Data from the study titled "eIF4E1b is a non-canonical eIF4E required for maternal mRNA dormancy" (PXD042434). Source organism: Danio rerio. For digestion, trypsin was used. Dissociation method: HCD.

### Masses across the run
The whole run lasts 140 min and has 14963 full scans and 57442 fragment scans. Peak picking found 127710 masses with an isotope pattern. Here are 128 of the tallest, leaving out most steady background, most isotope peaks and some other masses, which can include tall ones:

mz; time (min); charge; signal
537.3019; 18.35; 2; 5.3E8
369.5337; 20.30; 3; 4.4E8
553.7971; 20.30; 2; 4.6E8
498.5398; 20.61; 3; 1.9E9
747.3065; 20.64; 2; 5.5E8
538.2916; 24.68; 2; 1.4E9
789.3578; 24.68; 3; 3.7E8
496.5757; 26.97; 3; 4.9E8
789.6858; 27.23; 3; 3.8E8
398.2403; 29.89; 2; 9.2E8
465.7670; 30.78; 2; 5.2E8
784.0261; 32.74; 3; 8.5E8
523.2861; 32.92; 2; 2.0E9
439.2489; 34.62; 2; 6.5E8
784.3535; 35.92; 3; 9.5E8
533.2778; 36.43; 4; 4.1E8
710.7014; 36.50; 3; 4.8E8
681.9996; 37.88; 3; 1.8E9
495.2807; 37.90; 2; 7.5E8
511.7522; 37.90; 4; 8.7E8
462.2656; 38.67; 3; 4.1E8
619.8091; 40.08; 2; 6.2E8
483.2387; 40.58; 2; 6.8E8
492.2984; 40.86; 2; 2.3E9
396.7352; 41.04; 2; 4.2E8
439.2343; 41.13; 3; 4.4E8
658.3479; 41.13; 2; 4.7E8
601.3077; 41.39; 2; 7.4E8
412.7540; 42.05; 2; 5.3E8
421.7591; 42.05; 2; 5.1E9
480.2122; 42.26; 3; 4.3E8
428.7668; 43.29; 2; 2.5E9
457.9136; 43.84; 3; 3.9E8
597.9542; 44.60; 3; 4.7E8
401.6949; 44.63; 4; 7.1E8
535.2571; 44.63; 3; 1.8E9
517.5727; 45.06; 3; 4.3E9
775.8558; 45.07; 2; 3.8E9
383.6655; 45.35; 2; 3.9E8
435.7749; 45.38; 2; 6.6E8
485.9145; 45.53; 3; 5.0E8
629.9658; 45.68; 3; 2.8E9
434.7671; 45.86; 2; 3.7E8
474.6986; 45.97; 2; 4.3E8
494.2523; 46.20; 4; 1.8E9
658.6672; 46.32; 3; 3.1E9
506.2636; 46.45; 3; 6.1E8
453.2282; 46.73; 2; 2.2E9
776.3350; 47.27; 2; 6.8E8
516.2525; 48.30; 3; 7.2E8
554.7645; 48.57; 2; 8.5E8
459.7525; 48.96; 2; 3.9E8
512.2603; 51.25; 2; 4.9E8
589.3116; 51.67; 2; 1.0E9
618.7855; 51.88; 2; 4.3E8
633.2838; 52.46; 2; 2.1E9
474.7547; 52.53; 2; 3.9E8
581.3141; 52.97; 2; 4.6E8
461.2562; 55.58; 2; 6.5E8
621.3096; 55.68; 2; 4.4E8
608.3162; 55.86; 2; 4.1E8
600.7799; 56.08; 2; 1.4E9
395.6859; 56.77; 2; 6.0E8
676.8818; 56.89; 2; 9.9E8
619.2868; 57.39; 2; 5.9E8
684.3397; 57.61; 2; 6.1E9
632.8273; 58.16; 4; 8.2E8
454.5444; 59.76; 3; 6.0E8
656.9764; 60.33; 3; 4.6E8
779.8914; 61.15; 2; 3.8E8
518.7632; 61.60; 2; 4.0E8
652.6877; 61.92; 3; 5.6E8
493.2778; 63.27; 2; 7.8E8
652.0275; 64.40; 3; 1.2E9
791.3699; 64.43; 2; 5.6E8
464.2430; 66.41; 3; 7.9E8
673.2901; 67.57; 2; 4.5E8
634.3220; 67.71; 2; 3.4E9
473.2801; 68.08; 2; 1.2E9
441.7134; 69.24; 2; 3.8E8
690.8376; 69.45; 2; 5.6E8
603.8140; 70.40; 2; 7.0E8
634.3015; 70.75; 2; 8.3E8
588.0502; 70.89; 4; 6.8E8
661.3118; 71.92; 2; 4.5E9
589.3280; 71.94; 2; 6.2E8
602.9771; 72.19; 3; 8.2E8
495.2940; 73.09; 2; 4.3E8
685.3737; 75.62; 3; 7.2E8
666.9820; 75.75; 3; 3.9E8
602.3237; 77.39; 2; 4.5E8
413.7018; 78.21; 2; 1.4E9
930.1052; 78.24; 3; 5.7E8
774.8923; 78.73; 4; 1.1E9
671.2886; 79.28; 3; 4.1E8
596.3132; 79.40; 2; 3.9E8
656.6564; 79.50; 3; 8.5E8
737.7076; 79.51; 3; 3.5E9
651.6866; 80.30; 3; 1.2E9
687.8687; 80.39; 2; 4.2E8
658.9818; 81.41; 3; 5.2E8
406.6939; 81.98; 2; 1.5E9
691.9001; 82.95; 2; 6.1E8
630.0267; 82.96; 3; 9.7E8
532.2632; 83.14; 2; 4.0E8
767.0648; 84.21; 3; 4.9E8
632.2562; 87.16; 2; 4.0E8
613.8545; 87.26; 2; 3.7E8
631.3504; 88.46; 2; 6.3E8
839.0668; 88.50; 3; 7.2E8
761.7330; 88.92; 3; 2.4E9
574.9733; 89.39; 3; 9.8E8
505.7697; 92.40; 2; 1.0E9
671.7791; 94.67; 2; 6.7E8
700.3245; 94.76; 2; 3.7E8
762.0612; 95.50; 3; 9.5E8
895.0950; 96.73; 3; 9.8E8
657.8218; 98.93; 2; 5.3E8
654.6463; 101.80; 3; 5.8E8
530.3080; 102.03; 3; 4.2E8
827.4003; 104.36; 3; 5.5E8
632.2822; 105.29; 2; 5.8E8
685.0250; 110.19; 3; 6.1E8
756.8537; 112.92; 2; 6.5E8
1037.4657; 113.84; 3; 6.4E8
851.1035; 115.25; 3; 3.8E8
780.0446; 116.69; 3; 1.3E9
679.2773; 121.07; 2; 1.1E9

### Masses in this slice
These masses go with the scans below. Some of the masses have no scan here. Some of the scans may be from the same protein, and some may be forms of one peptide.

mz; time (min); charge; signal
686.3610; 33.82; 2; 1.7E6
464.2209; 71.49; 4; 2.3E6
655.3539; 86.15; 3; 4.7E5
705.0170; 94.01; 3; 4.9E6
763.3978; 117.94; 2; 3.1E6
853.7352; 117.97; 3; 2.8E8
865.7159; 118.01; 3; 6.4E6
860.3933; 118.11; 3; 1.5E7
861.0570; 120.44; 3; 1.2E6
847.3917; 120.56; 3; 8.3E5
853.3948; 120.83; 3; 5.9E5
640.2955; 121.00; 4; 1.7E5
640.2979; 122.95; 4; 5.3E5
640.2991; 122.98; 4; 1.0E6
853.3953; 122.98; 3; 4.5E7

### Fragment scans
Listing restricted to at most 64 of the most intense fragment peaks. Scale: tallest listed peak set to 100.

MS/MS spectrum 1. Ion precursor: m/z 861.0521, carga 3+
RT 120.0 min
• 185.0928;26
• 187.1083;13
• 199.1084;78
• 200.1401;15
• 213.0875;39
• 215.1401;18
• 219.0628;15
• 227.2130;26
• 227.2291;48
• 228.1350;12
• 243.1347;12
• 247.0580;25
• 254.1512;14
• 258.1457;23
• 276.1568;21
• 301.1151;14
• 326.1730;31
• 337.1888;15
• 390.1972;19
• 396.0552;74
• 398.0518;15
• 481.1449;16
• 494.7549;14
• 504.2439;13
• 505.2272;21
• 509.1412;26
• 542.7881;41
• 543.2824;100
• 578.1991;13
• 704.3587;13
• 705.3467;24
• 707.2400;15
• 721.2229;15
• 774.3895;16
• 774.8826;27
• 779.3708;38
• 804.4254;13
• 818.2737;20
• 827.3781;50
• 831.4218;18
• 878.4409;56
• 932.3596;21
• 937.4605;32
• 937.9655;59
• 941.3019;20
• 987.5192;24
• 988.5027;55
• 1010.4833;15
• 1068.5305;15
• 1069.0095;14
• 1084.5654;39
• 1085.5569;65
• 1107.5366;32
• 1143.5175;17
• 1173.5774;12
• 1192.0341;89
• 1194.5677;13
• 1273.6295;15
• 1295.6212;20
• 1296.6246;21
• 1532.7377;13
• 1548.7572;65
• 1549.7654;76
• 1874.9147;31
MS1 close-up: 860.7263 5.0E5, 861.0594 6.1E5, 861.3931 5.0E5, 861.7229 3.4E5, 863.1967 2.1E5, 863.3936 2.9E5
What it could be: unassigned

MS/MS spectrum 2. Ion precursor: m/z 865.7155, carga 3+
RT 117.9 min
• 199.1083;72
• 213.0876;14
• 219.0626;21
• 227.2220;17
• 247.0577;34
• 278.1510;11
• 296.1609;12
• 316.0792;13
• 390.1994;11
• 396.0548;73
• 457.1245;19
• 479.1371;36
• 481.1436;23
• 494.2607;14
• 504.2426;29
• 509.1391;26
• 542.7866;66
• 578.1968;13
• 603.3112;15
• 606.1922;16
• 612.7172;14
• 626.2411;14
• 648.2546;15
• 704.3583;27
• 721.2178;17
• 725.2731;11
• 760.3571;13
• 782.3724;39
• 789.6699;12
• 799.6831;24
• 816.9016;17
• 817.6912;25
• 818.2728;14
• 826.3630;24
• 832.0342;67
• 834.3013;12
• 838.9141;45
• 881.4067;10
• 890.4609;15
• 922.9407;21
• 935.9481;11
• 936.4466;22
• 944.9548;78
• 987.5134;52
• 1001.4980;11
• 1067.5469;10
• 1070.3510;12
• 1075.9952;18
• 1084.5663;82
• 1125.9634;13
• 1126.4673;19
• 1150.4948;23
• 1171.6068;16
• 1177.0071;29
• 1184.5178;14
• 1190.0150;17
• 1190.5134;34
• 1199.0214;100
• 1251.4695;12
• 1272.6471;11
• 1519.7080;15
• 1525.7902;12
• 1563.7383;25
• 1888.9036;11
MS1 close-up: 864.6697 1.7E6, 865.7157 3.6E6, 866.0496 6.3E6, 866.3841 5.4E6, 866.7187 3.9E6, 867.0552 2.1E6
What it could be:
1) TPPC[+45.9877]C[+45.9877]LPDIPGVTSPPSVTVNNEK with a calcium ion in place of two protons (+37.947 Da); the site is not settled 40%
2) anything else 60%
Source protein: Eukaryotic translation initiation factor 4E-binding protein 1 (eif4ebp1, Q6PFS8), if the peptide is right
Interpreted peaks: 1199.0214 is y22++ | 1084.5663 is y10+ | 944.9548 is y18++ | 396.0548 is int PC[+45.9877]C[+45.9877] | 199.1083 is b2+ | 832.0342 is y23+++ | 542.7866 is y10++ | 987.5134 is y9+ | 247.0577 is int PC[+45.9877] | 1190.5134 is y22-NH3++ | 504.2426 is y4+ | 704.3583 is y6+ | 509.1391 is int PC[+45.9877]C[+45.9877]L | 799.6831 is y22+++ | 1150.4948 is y21++ | 936.4466 is y18-NH3++ | 219.0626 is int PC[+45.9877]-CO | 1075.9952 is y20++ | 1190.0150 is y22-H2O++ | 606.1922 is int PPC[+45.9877]C[+45.9877]L | 1171.6068 is y11+ | 890.4609 is y8+ | 603.3112 is y5+ | 494.2607 is y9++ | 1070.3510 is b9+ | 296.1609 is b3+ | 1525.7902 is y15+ | 1272.6471 is y12+ | 390.1994 is y3+ | 1888.9036 is y18+ | 278.1510 is b3-H2O+ | 935.9481 is y18-H2O++ | 1001.4980 is y19++ | 1067.5469 is y10-NH3+

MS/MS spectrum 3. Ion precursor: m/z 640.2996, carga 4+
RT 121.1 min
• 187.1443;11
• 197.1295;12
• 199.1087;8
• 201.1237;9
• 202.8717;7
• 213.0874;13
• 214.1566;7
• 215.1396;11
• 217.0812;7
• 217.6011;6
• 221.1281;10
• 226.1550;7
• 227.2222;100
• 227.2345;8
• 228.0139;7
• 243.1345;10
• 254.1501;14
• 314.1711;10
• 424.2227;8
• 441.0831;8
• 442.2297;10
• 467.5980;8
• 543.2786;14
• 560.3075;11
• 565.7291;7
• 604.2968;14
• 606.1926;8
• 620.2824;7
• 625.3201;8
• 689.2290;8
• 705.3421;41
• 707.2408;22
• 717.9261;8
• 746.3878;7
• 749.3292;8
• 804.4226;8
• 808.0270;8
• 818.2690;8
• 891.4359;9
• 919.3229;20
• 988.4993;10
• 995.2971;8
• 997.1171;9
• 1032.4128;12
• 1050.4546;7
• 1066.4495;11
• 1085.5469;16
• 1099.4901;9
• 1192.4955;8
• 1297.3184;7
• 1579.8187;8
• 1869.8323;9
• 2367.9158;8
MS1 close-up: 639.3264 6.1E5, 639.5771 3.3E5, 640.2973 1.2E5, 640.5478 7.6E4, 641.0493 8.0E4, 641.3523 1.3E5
What it could be:
1) TPPC[+45.9877]C[+45.9877]LPDIPGVTSPPSVTVN[+0.9840]NEK 45%
2) TPPC[+45.9877]C[+45.9877]LPDIPGVTSPPSVTVNN[+0.9840]EK 40%
3) anything else 15%
The peaks do not settle the modification site.
Source protein: Eukaryotic translation initiation factor 4E-binding protein 1 (eif4ebp1, Q6PFS8)
Interpreted peaks (top candidate): 705.3421 is y6+ | 707.2408 is b6+ | 919.3229 is b8+ | 1085.5469 is y10+ | 604.2968 is y5+ | 543.2786 is y10++ | 254.1501 is int PGV | 1032.4128 is b9+ | 988.4993 is y9+ | 442.2297 is int PGVTS | 891.4359 is y8+ | 606.1926 is int PPC[+45.9877]C[+45.9877]L | 689.2290 is b6-H2O+ | 804.4226 is y7+ | 199.1087 is b2+

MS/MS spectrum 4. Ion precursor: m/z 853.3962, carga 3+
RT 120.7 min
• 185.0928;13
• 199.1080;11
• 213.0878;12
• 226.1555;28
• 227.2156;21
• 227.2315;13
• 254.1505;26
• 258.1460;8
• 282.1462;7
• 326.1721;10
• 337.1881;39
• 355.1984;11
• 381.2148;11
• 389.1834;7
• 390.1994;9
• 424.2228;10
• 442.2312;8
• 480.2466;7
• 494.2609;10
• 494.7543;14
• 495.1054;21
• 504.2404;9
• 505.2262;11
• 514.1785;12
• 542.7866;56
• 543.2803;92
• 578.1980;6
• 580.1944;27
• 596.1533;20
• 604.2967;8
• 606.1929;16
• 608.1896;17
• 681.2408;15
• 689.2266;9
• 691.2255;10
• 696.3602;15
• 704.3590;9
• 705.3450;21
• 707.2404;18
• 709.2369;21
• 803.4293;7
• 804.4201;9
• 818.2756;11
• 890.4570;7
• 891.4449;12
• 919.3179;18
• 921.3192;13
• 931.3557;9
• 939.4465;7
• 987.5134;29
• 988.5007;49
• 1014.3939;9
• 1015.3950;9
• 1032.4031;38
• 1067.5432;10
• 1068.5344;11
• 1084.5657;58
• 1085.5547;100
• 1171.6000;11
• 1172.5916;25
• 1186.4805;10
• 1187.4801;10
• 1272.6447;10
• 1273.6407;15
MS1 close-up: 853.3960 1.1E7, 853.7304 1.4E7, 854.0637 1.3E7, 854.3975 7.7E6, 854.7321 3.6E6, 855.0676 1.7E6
What it could be:
1) TPPC[+45.9877]C[+45.9877]LPDIPGVTSPPSVTVN[+0.9840]NEK 85%
2) anything else 15%
Source protein: Eukaryotic translation initiation factor 4E-binding protein 1 (eif4ebp1, Q6PFS8)
Interpreted peaks: 1085.5547 is y10+ | 543.2803 is y10++ | 988.5007 is y9+ | 1032.4031 is b9+ | 254.1505 is int PGV | 1172.5916 is y11+ | 705.3450 is y6+ | 919.3179 is b8+ | 707.2404 is b6+ | 606.1929 is int PPC[+45.9877]C[+45.9877]L | 1273.6407 is y12+ | 494.7543 is y9++ | 185.0928 is int SP | 213.0878 is int PD | 891.4449 is y8+ | 355.1984 is int PGVT | 199.1080 is b2+ | 1068.5344 is y10-NH3+ | 381.2148 is int PPSV | 505.2262 is y4+ | 326.1721 is int LPD | 1187.4801 is b11+ iso1 | 1067.5432 is y10-H2O+ | 1186.4805 is b11+ | 1015.3950 is b9-H2O+ iso1 | 390.1994 is y3+ | 689.2266 is b6-H2O+ | 1014.3939 is b9-H2O+ | 804.4201 is y7+ | 442.2312 is int PGVTS | 604.2967 is y5+ | 258.1460 is y2-H2O+ | 480.2466 is int PDIPG | 282.1462 is int SPP

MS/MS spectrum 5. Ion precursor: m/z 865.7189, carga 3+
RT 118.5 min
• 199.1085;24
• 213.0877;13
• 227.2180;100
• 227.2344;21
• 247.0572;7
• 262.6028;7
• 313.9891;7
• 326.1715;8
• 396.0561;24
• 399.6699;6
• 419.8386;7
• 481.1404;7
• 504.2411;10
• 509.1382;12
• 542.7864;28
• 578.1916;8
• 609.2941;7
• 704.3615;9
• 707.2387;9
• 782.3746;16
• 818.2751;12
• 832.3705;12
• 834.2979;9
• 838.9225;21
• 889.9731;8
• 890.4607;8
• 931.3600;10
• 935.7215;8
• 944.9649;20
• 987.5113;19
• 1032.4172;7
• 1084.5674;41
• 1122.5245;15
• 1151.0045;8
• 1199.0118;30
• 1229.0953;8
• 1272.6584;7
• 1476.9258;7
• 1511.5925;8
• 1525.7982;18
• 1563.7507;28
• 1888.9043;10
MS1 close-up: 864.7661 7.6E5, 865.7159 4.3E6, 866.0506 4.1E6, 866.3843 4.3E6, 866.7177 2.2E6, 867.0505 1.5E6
What it could be: no confident match

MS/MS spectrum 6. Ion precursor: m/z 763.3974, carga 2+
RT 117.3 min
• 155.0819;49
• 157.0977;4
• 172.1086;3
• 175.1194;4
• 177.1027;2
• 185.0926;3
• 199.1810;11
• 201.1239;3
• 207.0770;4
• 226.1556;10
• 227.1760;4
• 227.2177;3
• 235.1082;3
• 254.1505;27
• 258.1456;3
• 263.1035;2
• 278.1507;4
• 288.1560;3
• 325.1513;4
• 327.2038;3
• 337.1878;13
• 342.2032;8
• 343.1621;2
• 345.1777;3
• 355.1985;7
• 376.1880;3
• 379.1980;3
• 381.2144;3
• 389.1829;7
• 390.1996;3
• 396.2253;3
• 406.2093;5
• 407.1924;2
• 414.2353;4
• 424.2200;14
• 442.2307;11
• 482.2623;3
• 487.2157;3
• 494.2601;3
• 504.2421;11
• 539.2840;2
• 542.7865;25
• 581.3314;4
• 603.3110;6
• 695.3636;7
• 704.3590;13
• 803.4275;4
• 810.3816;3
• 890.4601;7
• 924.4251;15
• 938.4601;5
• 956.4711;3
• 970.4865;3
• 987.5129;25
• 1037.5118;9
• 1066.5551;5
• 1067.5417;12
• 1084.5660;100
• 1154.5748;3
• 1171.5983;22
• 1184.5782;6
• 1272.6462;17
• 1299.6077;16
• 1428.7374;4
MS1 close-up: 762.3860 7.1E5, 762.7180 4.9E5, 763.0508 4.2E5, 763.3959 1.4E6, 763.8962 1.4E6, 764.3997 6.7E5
What it could be:
1) PGVTSPPSVTVNNEK 99%
Source protein: Eukaryotic translation initiation factor 4E-binding protein 1 (eif4ebp1, Q6PFS8)
Interpreted peaks: 1084.5660 is y10+ | 155.0819 is b2+ | 254.1505 is b3+ | 542.7865 is y10++ | 987.5129 is y9+ | 1171.5983 is y11+ | 1272.6462 is y12+ | 424.2200 is b5-H2O+ | 704.3590 is y6+ | 337.1878 is b4-H2O+ | 1067.5417 is y10-NH3+ | 442.2307 is b5+ | 504.2421 is y4+ | 226.1556 is a3+ | 355.1985 is b4+ | 890.4601 is y8+ | 603.3110 is y5+ | 1066.5551 is y10-H2O+ | 803.4275 is y7+ | 581.3314 is int PPSVTV | 414.2353 is a5+ | 1428.7374 is y14+ | 157.0977 is int GV | 494.2601 is y9++ | 258.1456 is y2-H2O+ | 487.2157 is y4-NH3+ | 970.4865 is y9-NH3+ | 390.1996 is y3+ | 185.0926 is int SP | 345.1777 is int GVTS | 381.2144 is int PPSV | 327.2038 is a4+ | 201.1239 is int VT | 1154.5748 is y11-NH3+ | 482.2623 is int PPSVT | 288.1560 is int VTS | 539.2840 is b6+

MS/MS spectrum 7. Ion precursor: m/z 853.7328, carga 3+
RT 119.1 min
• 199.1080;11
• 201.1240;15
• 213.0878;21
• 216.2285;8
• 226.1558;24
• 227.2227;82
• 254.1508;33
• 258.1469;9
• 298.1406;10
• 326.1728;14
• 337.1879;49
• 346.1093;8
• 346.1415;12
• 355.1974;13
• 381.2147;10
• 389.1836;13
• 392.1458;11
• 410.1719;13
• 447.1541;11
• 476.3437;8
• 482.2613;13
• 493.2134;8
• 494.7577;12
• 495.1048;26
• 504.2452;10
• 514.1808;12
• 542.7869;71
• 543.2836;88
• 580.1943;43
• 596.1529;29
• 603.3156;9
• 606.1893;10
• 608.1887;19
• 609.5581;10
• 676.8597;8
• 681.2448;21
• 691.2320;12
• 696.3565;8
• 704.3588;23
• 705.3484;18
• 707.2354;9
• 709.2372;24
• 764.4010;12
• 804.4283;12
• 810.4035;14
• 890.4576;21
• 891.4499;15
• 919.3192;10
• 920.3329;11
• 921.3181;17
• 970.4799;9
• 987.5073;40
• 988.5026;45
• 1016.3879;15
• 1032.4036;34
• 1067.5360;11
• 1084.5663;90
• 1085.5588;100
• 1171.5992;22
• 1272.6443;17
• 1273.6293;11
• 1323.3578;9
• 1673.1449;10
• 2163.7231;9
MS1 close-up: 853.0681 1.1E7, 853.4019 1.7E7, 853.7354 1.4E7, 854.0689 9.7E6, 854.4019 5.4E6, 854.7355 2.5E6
What it could be:
1) TPPC[+47.9847]C[+45.9877]LPDIPGVTSPPSVTVNNEK 40%
2) anything else 60%
Source protein: Eukaryotic translation initiation factor 4E-binding protein 1 (eif4ebp1, Q6PFS8), if the peptide is right
Interpreted peaks: 1084.5663 is y10+ | 543.2836 is y10++ iso1 | 542.7869 is y10++ | 988.5026 is y9+ iso1 | 987.5073 is y9+ | 254.1508 is int PGV | 596.1529 is b5+ | 495.1048 is int PPC[+47.9847]C[+45.9877] | 709.2372 is b6+ | 704.3588 is y6+ | 1171.5992 is y11+ | 681.2448 is a6+ | 890.4576 is y8+ | 608.1887 is int PPC[+47.9847]C[+45.9877]L | 1272.6443 is y12+ | 921.3181 is b8+ | 1016.3879 is b9-H2O+ | 326.1728 is int LPD | 482.2613 is int PPSVT | 355.1974 is int PGVT | 691.2320 is b6-H2O+ | 447.1541 is b4+ | 1067.5360 is y10-NH3+ | 199.1080 is b2+ | 381.2147 is int PPSV | 504.2452 is y4+ | 603.3156 is y5+ | 258.1469 is y2-H2O+ | 970.4799 is y9-NH3+ | 346.1093 is int PPC[+47.9847]

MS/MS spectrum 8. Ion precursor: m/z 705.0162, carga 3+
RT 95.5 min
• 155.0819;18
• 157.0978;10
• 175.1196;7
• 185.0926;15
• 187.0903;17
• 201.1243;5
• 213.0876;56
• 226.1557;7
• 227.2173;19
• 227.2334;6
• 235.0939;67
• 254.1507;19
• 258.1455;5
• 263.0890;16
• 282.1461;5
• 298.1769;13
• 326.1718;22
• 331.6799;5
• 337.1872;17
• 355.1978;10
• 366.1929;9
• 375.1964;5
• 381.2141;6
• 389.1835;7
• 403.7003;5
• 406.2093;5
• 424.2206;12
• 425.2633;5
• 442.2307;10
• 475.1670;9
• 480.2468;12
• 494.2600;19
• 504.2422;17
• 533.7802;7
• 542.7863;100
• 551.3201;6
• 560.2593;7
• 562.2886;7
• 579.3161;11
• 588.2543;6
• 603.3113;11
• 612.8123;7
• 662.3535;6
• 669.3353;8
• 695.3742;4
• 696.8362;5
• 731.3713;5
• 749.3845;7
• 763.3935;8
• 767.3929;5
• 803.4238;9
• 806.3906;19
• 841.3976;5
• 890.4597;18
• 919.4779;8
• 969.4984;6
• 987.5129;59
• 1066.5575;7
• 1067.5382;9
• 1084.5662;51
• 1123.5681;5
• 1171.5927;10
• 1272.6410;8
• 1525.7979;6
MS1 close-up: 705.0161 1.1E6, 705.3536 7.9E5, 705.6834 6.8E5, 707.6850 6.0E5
Relative to scan 6, the neutral mass is about 587.25 Da heavier. The peaks in common include that scan's y7+, y8+, y9+, y9++, y10+, y10++, y11+ and y12+. Moved by the same mass: scan 6's b3+ to 841.3976 (b8+ here).
What it could be:
1) C[+45.9877]LPDIPGVTSPPSVTVNNEK 90%
Source protein: Eukaryotic translation initiation factor 4E-binding protein 1 (eif4ebp1, Q6PFS8)
Interpreted peaks: 542.7863 is y10++ | 235.0939 is a2+ | 987.5129 is y9+ | 213.0876 is int PD | 1084.5662 is y10+ | 326.1718 is int LPD | 254.1507 is int PGV | 494.2600 is y9++ | 155.0819 is int PG | 890.4597 is y8+ | 504.2422 is y4+ | 187.0903 is y3-NH3++ | 263.0890 is b2+ | 185.0926 is int SP | 480.2468 is int PDIPG | 603.3113 is y5+ | 579.3161 is int PDIPGV | 157.0978 is int GV | 1171.5927 is y11+ | 355.1978 is int PGVT | 442.2307 is int PGVTS | 1067.5382 is y10-NH3+ | 803.4238 is y7+ | 475.1670 is b4+ | 1272.6410 is y12+ | 763.3935 is y15++ | 533.7802 is y10-H2O++ | 1066.5575 is y10-H2O+ | 560.2593 is a5+ | 1525.7979 is y15+ | 588.2543 is b5+ | 969.4984 is y9-H2O+ | 381.2141 is int PPSV | 841.3976 is b8+ | 258.1455 is y2-H2O+ | 282.1461 is int SPP | 201.1243 is int VT

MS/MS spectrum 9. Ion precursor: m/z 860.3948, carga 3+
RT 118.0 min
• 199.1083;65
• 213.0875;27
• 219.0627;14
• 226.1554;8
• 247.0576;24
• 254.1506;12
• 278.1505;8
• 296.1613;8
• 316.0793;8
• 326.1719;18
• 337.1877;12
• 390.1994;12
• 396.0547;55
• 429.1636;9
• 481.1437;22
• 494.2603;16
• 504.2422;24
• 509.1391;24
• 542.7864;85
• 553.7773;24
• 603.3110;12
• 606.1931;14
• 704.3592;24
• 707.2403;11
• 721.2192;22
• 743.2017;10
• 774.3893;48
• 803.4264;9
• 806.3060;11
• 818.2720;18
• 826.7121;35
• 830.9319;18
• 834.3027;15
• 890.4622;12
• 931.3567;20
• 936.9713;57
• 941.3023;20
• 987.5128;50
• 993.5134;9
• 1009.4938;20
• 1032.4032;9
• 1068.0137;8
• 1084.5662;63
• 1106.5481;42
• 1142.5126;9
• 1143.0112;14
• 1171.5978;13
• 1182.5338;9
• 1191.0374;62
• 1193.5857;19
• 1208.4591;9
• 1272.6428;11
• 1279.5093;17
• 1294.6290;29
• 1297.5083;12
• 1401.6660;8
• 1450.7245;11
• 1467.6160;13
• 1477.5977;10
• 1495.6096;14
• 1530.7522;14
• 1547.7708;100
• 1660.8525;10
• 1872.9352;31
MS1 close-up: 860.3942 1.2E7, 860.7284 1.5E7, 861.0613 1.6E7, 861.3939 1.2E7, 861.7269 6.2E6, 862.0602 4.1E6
What it could be: no confident match

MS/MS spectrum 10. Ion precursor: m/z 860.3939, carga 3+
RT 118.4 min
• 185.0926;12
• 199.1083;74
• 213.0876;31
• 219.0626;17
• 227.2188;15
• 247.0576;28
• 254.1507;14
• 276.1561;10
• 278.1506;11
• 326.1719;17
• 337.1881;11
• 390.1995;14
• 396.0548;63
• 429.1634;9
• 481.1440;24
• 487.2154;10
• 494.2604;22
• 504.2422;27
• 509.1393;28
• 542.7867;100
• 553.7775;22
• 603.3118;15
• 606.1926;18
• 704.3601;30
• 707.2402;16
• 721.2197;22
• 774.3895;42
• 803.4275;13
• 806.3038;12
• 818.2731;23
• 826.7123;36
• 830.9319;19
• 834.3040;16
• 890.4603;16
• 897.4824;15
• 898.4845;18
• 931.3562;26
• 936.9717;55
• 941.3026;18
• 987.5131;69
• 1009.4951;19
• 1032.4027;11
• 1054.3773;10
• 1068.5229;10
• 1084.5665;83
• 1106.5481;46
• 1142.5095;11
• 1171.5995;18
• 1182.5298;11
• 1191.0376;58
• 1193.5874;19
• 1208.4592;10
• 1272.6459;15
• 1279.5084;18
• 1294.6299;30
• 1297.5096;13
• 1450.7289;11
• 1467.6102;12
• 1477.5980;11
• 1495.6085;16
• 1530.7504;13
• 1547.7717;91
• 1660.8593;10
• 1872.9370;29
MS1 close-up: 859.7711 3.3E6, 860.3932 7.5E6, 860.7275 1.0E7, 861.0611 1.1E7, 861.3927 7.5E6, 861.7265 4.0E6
What it could be: no confident match

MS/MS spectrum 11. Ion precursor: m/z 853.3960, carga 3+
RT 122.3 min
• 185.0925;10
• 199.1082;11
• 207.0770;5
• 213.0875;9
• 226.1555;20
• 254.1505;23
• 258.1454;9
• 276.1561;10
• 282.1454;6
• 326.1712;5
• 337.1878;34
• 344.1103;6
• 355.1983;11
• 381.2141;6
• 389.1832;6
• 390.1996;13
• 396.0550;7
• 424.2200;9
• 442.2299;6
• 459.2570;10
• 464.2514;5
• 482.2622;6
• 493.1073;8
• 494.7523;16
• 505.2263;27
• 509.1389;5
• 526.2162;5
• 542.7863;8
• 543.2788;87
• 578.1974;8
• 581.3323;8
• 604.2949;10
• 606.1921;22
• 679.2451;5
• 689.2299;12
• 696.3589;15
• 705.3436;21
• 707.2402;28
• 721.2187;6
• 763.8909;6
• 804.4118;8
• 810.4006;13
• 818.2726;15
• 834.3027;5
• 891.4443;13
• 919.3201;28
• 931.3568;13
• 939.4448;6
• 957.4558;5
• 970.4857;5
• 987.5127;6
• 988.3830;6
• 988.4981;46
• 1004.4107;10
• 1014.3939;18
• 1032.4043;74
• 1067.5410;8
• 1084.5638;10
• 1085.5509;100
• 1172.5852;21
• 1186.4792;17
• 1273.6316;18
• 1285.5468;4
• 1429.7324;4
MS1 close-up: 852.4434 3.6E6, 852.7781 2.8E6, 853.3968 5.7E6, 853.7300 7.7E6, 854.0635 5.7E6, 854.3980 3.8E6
The same precursor as scan 4, but 2 min later. Shared peaks include that scan's y7+, y8+, y9+, y9++, y10+, y10++, y11+ and y12+.
What it could be:
1) TPPC[+45.9877]C[+45.9877]LPDIPGVTSPPSVTVN[+0.9840]NEK 85%
2) anything else 15%
Source protein: Eukaryotic translation initiation factor 4E-binding protein 1 (eif4ebp1, Q6PFS8)
Interpreted peaks: 1085.5509 is y10+ | 543.2788 is y10++ | 1032.4043 is b9+ | 988.4981 is y9+ | 919.3201 is b8+ | 707.2402 is b6+ | 505.2263 is y4+ | 254.1505 is int PGV | 606.1921 is int PPC[+45.9877]C[+45.9877]L | 1172.5852 is y11+ | 705.3436 is y6+ | 1273.6316 is y12+ | 1014.3939 is b9-H2O+ | 1186.4792 is b11+ | 494.7523 is y9++ | 891.4443 is y8+ | 390.1996 is y3+ | 689.2299 is b6-H2O+ | 355.1983 is int PGVT | 199.1082 is b2+ | 1004.4107 is a9+ | 185.0925 is int SP | 276.1561 is y2+ | 604.2949 is y5+ | 213.0875 is int PD | 258.1454 is y2-H2O+ | 1067.5410 is y10-H2O+ | 493.1073 is int PPC[+45.9877]C[+45.9877] | 581.3323 is int PPSVTV | 804.4118 is y7+ | 396.0550 is int PC[+45.9877]C[+45.9877] | 282.1454 is int SPP | 381.2141 is int PPSV | 344.1103 is int PPC[+45.9877] | 442.2299 is int PGVTS | 482.2622 is int PPSVT | 763.8909 is y15++ | 721.2187 is int PC[+45.9877]C[+45.9877]LPD | 326.1712 is int LPD | 970.4857 is y9-H2O+ | 509.1389 is int PC[+45.9877]C[+45.9877]L | 679.2451 is a6+ | 1285.5468 is b12+ | 1429.7324 is y14+

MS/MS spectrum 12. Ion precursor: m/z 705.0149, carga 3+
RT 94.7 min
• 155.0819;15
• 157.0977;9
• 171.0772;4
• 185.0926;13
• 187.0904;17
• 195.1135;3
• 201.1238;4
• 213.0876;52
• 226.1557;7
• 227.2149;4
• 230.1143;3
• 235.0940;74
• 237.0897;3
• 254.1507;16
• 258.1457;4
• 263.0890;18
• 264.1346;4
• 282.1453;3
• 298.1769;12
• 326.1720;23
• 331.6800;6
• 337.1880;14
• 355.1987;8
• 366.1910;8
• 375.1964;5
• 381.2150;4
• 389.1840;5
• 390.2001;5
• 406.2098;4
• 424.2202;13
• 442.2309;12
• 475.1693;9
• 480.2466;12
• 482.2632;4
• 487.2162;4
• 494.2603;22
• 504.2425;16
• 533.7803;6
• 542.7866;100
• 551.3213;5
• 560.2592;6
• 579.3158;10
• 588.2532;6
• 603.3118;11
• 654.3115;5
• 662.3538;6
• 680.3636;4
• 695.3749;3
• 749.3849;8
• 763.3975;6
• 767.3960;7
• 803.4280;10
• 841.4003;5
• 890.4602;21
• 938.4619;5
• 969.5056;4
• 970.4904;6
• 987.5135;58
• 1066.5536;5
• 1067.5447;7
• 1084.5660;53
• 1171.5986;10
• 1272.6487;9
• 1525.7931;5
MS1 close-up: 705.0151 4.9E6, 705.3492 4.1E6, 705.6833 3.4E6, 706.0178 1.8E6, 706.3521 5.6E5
The same precursor as scan 8. The peaks in common include that scan's y9+, y9++, y10+, y10++, y11+, y12+, y15+ and y15++.
What it could be:
1) C[+45.9877]LPDIPGVTSPPSVTVNNEK 90%
Source protein: Eukaryotic translation initiation factor 4E-binding protein 1 (eif4ebp1, Q6PFS8)
Interpreted peaks: 542.7866 is y10++ | 235.0940 is a2+ | 987.5135 is y9+ | 1084.5660 is y10+ | 213.0876 is int PD | 326.1720 is int LPD | 494.2603 is y9++ | 890.4602 is y8+ | 263.0890 is b2+ | 187.0904 is y3-NH3++ | 504.2425 is y4+ | 254.1507 is int PGV | 155.0819 is int PG | 185.0926 is int SP | 480.2466 is int PDIPG | 442.2309 is int PGVTS | 603.3118 is y5+ | 803.4280 is y7+ | 1171.5986 is y11+ | 579.3158 is int PDIPGV | 157.0977 is int GV | 475.1693 is b4+ | 1272.6487 is y12+ | 355.1987 is int PGVT | 1067.5447 is y10-NH3+ | 588.2532 is b5+ | 970.4904 is y9-NH3+ | 560.2592 is a5+ | 533.7803 is y10-H2O++ | 763.3975 is y15++ | 1525.7931 is y15+ | 390.2001 is y3+ | 1066.5536 is y10-H2O+ | 841.4003 is b8+ | 381.2150 is int PPSV | 487.2162 is y4-NH3+ | 482.2632 is int PPSVT | 969.5056 is y9-H2O+ | 258.1457 is y2-H2O+ | 264.1346 is int SPP-H2O | 201.1238 is int VT | 195.1135 is int PP | 282.1453 is int SPP

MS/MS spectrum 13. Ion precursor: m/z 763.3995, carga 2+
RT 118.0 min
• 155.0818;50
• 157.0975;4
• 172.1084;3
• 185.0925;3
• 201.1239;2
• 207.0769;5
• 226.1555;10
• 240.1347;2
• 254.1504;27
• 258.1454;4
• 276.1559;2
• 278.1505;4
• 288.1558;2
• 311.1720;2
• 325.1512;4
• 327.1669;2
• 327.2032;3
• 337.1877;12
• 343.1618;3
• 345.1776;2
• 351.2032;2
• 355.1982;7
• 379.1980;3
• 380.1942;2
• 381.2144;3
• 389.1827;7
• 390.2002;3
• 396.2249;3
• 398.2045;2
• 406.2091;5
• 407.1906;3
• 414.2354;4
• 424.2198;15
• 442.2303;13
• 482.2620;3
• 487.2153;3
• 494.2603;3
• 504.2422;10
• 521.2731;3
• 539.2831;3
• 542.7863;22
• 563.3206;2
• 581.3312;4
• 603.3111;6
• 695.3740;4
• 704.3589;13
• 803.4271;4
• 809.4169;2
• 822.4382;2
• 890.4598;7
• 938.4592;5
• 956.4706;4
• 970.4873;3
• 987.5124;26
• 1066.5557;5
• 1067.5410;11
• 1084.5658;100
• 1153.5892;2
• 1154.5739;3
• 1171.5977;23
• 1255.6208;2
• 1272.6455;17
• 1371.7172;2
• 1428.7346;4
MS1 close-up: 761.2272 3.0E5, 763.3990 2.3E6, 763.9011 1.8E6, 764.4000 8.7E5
Same precursor as scan 6. Shared peaks include scan 6's y8+, y9+, y9++, y10+, y10++, y11+, y12+ and y14+.
What it could be:
1) PGVTSPPSVTVNNEK 99%
Source protein: Eukaryotic translation initiation factor 4E-binding protein 1 (eif4ebp1, Q6PFS8)
Interpreted peaks: 1084.5658 is y10+ | 155.0818 is b2+ | 254.1504 is b3+ | 987.5124 is y9+ | 1171.5977 is y11+ | 542.7863 is y10++ | 1272.6455 is y12+ | 424.2198 is b5-H2O+ | 704.3589 is y6+ | 442.2303 is b5+ | 337.1877 is b4-H2O+ | 1067.5410 is y10-NH3+ | 504.2422 is y4+ | 226.1555 is a3+ | 355.1982 is b4+ | 890.4598 is y8+ | 603.3111 is y5+ | 1066.5557 is y10-H2O+ | 414.2354 is a5+ | 1428.7346 is y14+ | 157.0975 is int GV | 258.1454 is y2-H2O+ | 581.3312 is int PPSVTV | 803.4271 is y7+ | 381.2144 is int PPSV | 185.0925 is int SP | 487.2153 is y4-NH3+ | 482.2620 is int PPSVT | 494.2603 is y9++ | 390.2002 is y3+ | 970.4873 is y9-NH3+ | 1154.5739 is y11-NH3+ | 521.2731 is b6-H2O+ | 539.2831 is b6+ | 327.2032 is a4+ | 288.1558 is int VTS | 201.1239 is int VT | 1255.6208 is y12-NH3+ | 276.1559 is y2+ | 1371.7172 is y13+ | 345.1776 is int GVTS | 1153.5892 is y11-H2O+ | 822.4382 is b9+

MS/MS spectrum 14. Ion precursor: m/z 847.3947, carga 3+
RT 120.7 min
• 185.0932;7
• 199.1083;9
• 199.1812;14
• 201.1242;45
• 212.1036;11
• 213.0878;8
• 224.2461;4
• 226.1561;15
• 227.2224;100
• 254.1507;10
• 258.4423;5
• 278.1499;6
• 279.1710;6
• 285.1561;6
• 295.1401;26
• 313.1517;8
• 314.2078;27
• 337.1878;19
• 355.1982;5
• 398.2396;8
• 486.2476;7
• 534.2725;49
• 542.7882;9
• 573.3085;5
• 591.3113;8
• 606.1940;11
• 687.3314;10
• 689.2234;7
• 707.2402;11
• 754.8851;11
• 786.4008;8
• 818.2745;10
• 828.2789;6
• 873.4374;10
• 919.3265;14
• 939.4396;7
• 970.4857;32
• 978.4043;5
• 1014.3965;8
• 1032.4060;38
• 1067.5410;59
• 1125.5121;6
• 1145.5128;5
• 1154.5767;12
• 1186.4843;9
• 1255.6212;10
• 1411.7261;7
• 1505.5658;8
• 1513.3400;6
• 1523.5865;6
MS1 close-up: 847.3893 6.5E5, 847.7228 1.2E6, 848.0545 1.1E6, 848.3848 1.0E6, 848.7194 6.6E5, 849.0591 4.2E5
What it could be:
1) TPPC[+45.9877]C[+45.9877]LPDIPGVTSPPSVTVN[-17.0265]NEK 20%
2) TPPC[+45.9877]C[+45.9877]LPDIPGVTSPPSVTVNN[-17.0265]EK 20%
3) anything else 60%
The peaks do not settle the modification site.
Source protein: Eukaryotic translation initiation factor 4E-binding protein 1 (eif4ebp1, Q6PFS8), if the peptide is right
Interpreted peaks (top candidate): 1067.5410 is y10+ | 534.2725 is y10++ | 201.1242 is int VT | 1032.4060 is b9+ | 970.4857 is y9+ | 919.3265 is b8+ | 1154.5767 is y11+ | 606.1940 is int PPC[+45.9877]C[+45.9877]L | 707.2402 is b6+ | 754.8851 is y15++ | 873.4374 is y8+ | 687.3314 is y6+ | 254.1507 is int PGV | 1255.6212 is y12+ | 199.1083 is b2+ | 1186.4843 is b11+ | 213.0878 is int PD | 1014.3965 is b9-H2O+ | 786.4008 is y7+ | 689.2234 is b6-H2O+ | 185.0932 is int SP | 1411.7261 is y14+ | 278.1499 is b3-H2O+ | 355.1982 is int PGVT

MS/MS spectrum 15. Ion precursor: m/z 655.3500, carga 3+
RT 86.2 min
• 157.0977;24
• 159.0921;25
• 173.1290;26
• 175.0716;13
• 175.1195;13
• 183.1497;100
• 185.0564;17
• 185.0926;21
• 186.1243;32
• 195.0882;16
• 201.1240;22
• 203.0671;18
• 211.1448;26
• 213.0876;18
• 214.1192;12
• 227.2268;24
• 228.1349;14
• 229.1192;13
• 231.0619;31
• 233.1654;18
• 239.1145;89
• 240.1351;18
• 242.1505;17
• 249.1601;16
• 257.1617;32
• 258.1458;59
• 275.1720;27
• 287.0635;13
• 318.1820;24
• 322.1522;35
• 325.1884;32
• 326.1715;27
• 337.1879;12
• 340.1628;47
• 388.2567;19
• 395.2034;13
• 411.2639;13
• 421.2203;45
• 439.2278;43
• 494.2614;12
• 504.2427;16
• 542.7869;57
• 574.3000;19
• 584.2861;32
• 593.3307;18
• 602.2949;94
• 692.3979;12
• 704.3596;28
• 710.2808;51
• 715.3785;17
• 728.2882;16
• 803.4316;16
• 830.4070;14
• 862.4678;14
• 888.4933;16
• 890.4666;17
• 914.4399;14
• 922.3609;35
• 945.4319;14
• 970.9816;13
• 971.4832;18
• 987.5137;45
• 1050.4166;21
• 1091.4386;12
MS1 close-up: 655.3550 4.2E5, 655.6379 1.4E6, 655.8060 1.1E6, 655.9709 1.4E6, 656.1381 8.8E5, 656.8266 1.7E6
Against scan 13, the neutral mass is about 438.24 Da heavier. Shared peaks include scan 13's y4+, y6+, y7+, y8+, y9+, y9++ and y10++. Shifted by that mass: that scan's b2+ to 593.3307 (b6+ here), b3+ to 692.3979 (b7+ here).
What it could be:
1) LPDIPGVTSPPSVTVNNEK 99%
Source protein: Eukaryotic translation initiation factor 4E-binding protein 1 (eif4ebp1, Q6PFS8)
Interpreted peaks: 183.1497 is a2+ | 258.1458 is y2-H2O+ | 542.7869 is y10++ | 987.5137 is y9+ | 704.3596 is y6+ | 326.1715 is b3+ | 211.1448 is b2+ | 593.3307 is b6+ | 890.4666 is y8+ | 504.2427 is y4+ | 803.4316 is y7+ | 862.4678 is b9-H2O+ | 494.2614 is y9++ | 692.3979 is b7+

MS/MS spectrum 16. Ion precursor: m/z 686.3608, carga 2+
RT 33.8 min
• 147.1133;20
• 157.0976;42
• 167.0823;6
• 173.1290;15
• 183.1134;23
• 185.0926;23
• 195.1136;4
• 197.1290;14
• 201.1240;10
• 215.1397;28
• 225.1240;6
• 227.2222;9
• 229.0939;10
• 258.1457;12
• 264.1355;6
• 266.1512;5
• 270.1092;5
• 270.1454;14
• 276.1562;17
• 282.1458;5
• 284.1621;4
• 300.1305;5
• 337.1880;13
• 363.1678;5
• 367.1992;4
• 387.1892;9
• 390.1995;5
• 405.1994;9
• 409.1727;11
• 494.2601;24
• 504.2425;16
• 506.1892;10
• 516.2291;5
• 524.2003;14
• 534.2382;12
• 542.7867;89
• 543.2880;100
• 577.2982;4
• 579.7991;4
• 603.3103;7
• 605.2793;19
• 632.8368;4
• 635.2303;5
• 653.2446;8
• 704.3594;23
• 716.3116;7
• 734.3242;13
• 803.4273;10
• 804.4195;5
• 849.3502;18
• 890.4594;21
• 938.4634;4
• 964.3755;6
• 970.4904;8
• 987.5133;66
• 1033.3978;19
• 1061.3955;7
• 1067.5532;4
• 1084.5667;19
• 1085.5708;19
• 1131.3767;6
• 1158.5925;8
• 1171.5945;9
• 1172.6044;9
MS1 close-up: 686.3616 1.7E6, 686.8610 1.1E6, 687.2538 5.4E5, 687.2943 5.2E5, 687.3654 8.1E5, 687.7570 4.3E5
Compared with scan 6, this peptide measures about 154.07 Da lighter. Shared peaks include that scan's y6+, y7+, y8+, y9+, y9++, y10+, y10++ and y11+. Moved by the same mass: that scan's b4+ to 201.1240 (b2+ here).
What it could be:
1) VTSPPSVTVNNEK 99%
Source protein: Eukaryotic translation initiation factor 4E-binding protein 1 (eif4ebp1, Q6PFS8)
Interpreted peaks: 543.2880 is y10++ iso1 | 542.7867 is y10++ | 987.5133 is y9+ | 157.0976 is int SP-CO | 494.2601 is y9++ | 704.3594 is y6+ | 185.0926 is int SP | 183.1134 is b2-H2O+ | 890.4594 is y8+ | 147.1133 is y1+ | 1085.5708 is y10+ iso1 | 1084.5667 is y10+ | 276.1562 is y2+ | 504.2425 is y4+ | 173.1290 is a2+ | 270.1454 is b3-H2O+ | 258.1457 is y2-H2O+ | 201.1240 is b2+ | 803.4273 is y7+ | 229.0939 is int NN | 1172.6044 is y11+ iso1 | 1171.5945 is y11+ | 970.4904 is y9-NH3+ | 603.3103 is y5+ | 264.1355 is int SPP-H2O | 167.0823 is int SP-H2O | 282.1458 is int SPP | 390.1995 is y3+ | 266.1512 is int PSV-H2O | 195.1136 is int PP | 367.1992 is b4-H2O+ | 577.2982 is y11-H2O++ | 284.1621 is int PSV

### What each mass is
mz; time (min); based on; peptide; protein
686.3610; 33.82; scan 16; VTSPPSVTVNNEK; eif4ebp1
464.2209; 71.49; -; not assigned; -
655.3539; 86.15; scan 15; LPDIPGVTSPPSVTVNNEK; eif4ebp1
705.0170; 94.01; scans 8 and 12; C[+45.9877]LPDIPGVTSPPSVTVNNEK; eif4ebp1
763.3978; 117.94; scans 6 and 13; PGVTSPPSVTVNNEK; eif4ebp1
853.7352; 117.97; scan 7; TPPC[+47.9847]C[+45.9877]LPDIPGVTSPPSVTVNNEK (only a guess); eif4ebp1, if the peptide is right
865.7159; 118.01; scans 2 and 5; TPPC[+45.9877]C[+45.9877]LPDIPGVTSPPSVTVNNEK + a calcium ion in place of two protons (+37.947 Da) (site open) (only a guess); eif4ebp1, if the peptide is right
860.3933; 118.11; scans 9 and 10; not assigned; -
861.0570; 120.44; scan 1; not assigned; -
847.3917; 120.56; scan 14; TPPC[+45.9877]C[+45.9877]LPDIPGVTSPPSVTVN[-17.0265]NEK (only a guess); eif4ebp1, if the peptide is right
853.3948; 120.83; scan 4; TPPC[+45.9877]C[+45.9877]LPDIPGVTSPPSVTVN[+0.9840]NEK; eif4ebp1
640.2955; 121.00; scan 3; TPPC[+45.9877]C[+45.9877]LPDIPGVTSPPSVTVN[+0.9840]NEK (site uncertain); eif4ebp1
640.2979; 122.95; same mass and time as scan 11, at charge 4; TPPC[+45.9877]C[+45.9877]LPDIPGVTSPPSVTVN[+0.9840]NEK; eif4ebp1
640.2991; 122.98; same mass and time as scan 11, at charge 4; TPPC[+45.9877]C[+45.9877]LPDIPGVTSPPSVTVN[+0.9840]NEK; eif4ebp1
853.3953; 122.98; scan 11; TPPC[+45.9877]C[+45.9877]LPDIPGVTSPPSVTVN[+0.9840]NEK; eif4ebp1

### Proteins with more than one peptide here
- Scans 3, 4, 6, 8, 11, 12, 13, 15 and 16: 5 peptides of Eukaryotic translation initiation factor 4E-binding protein 1 (eif4ebp1, Q6PFS8). These scans cover residues 67-90 of its 120 residues. Scans 2, 7 and 14 may belong here too.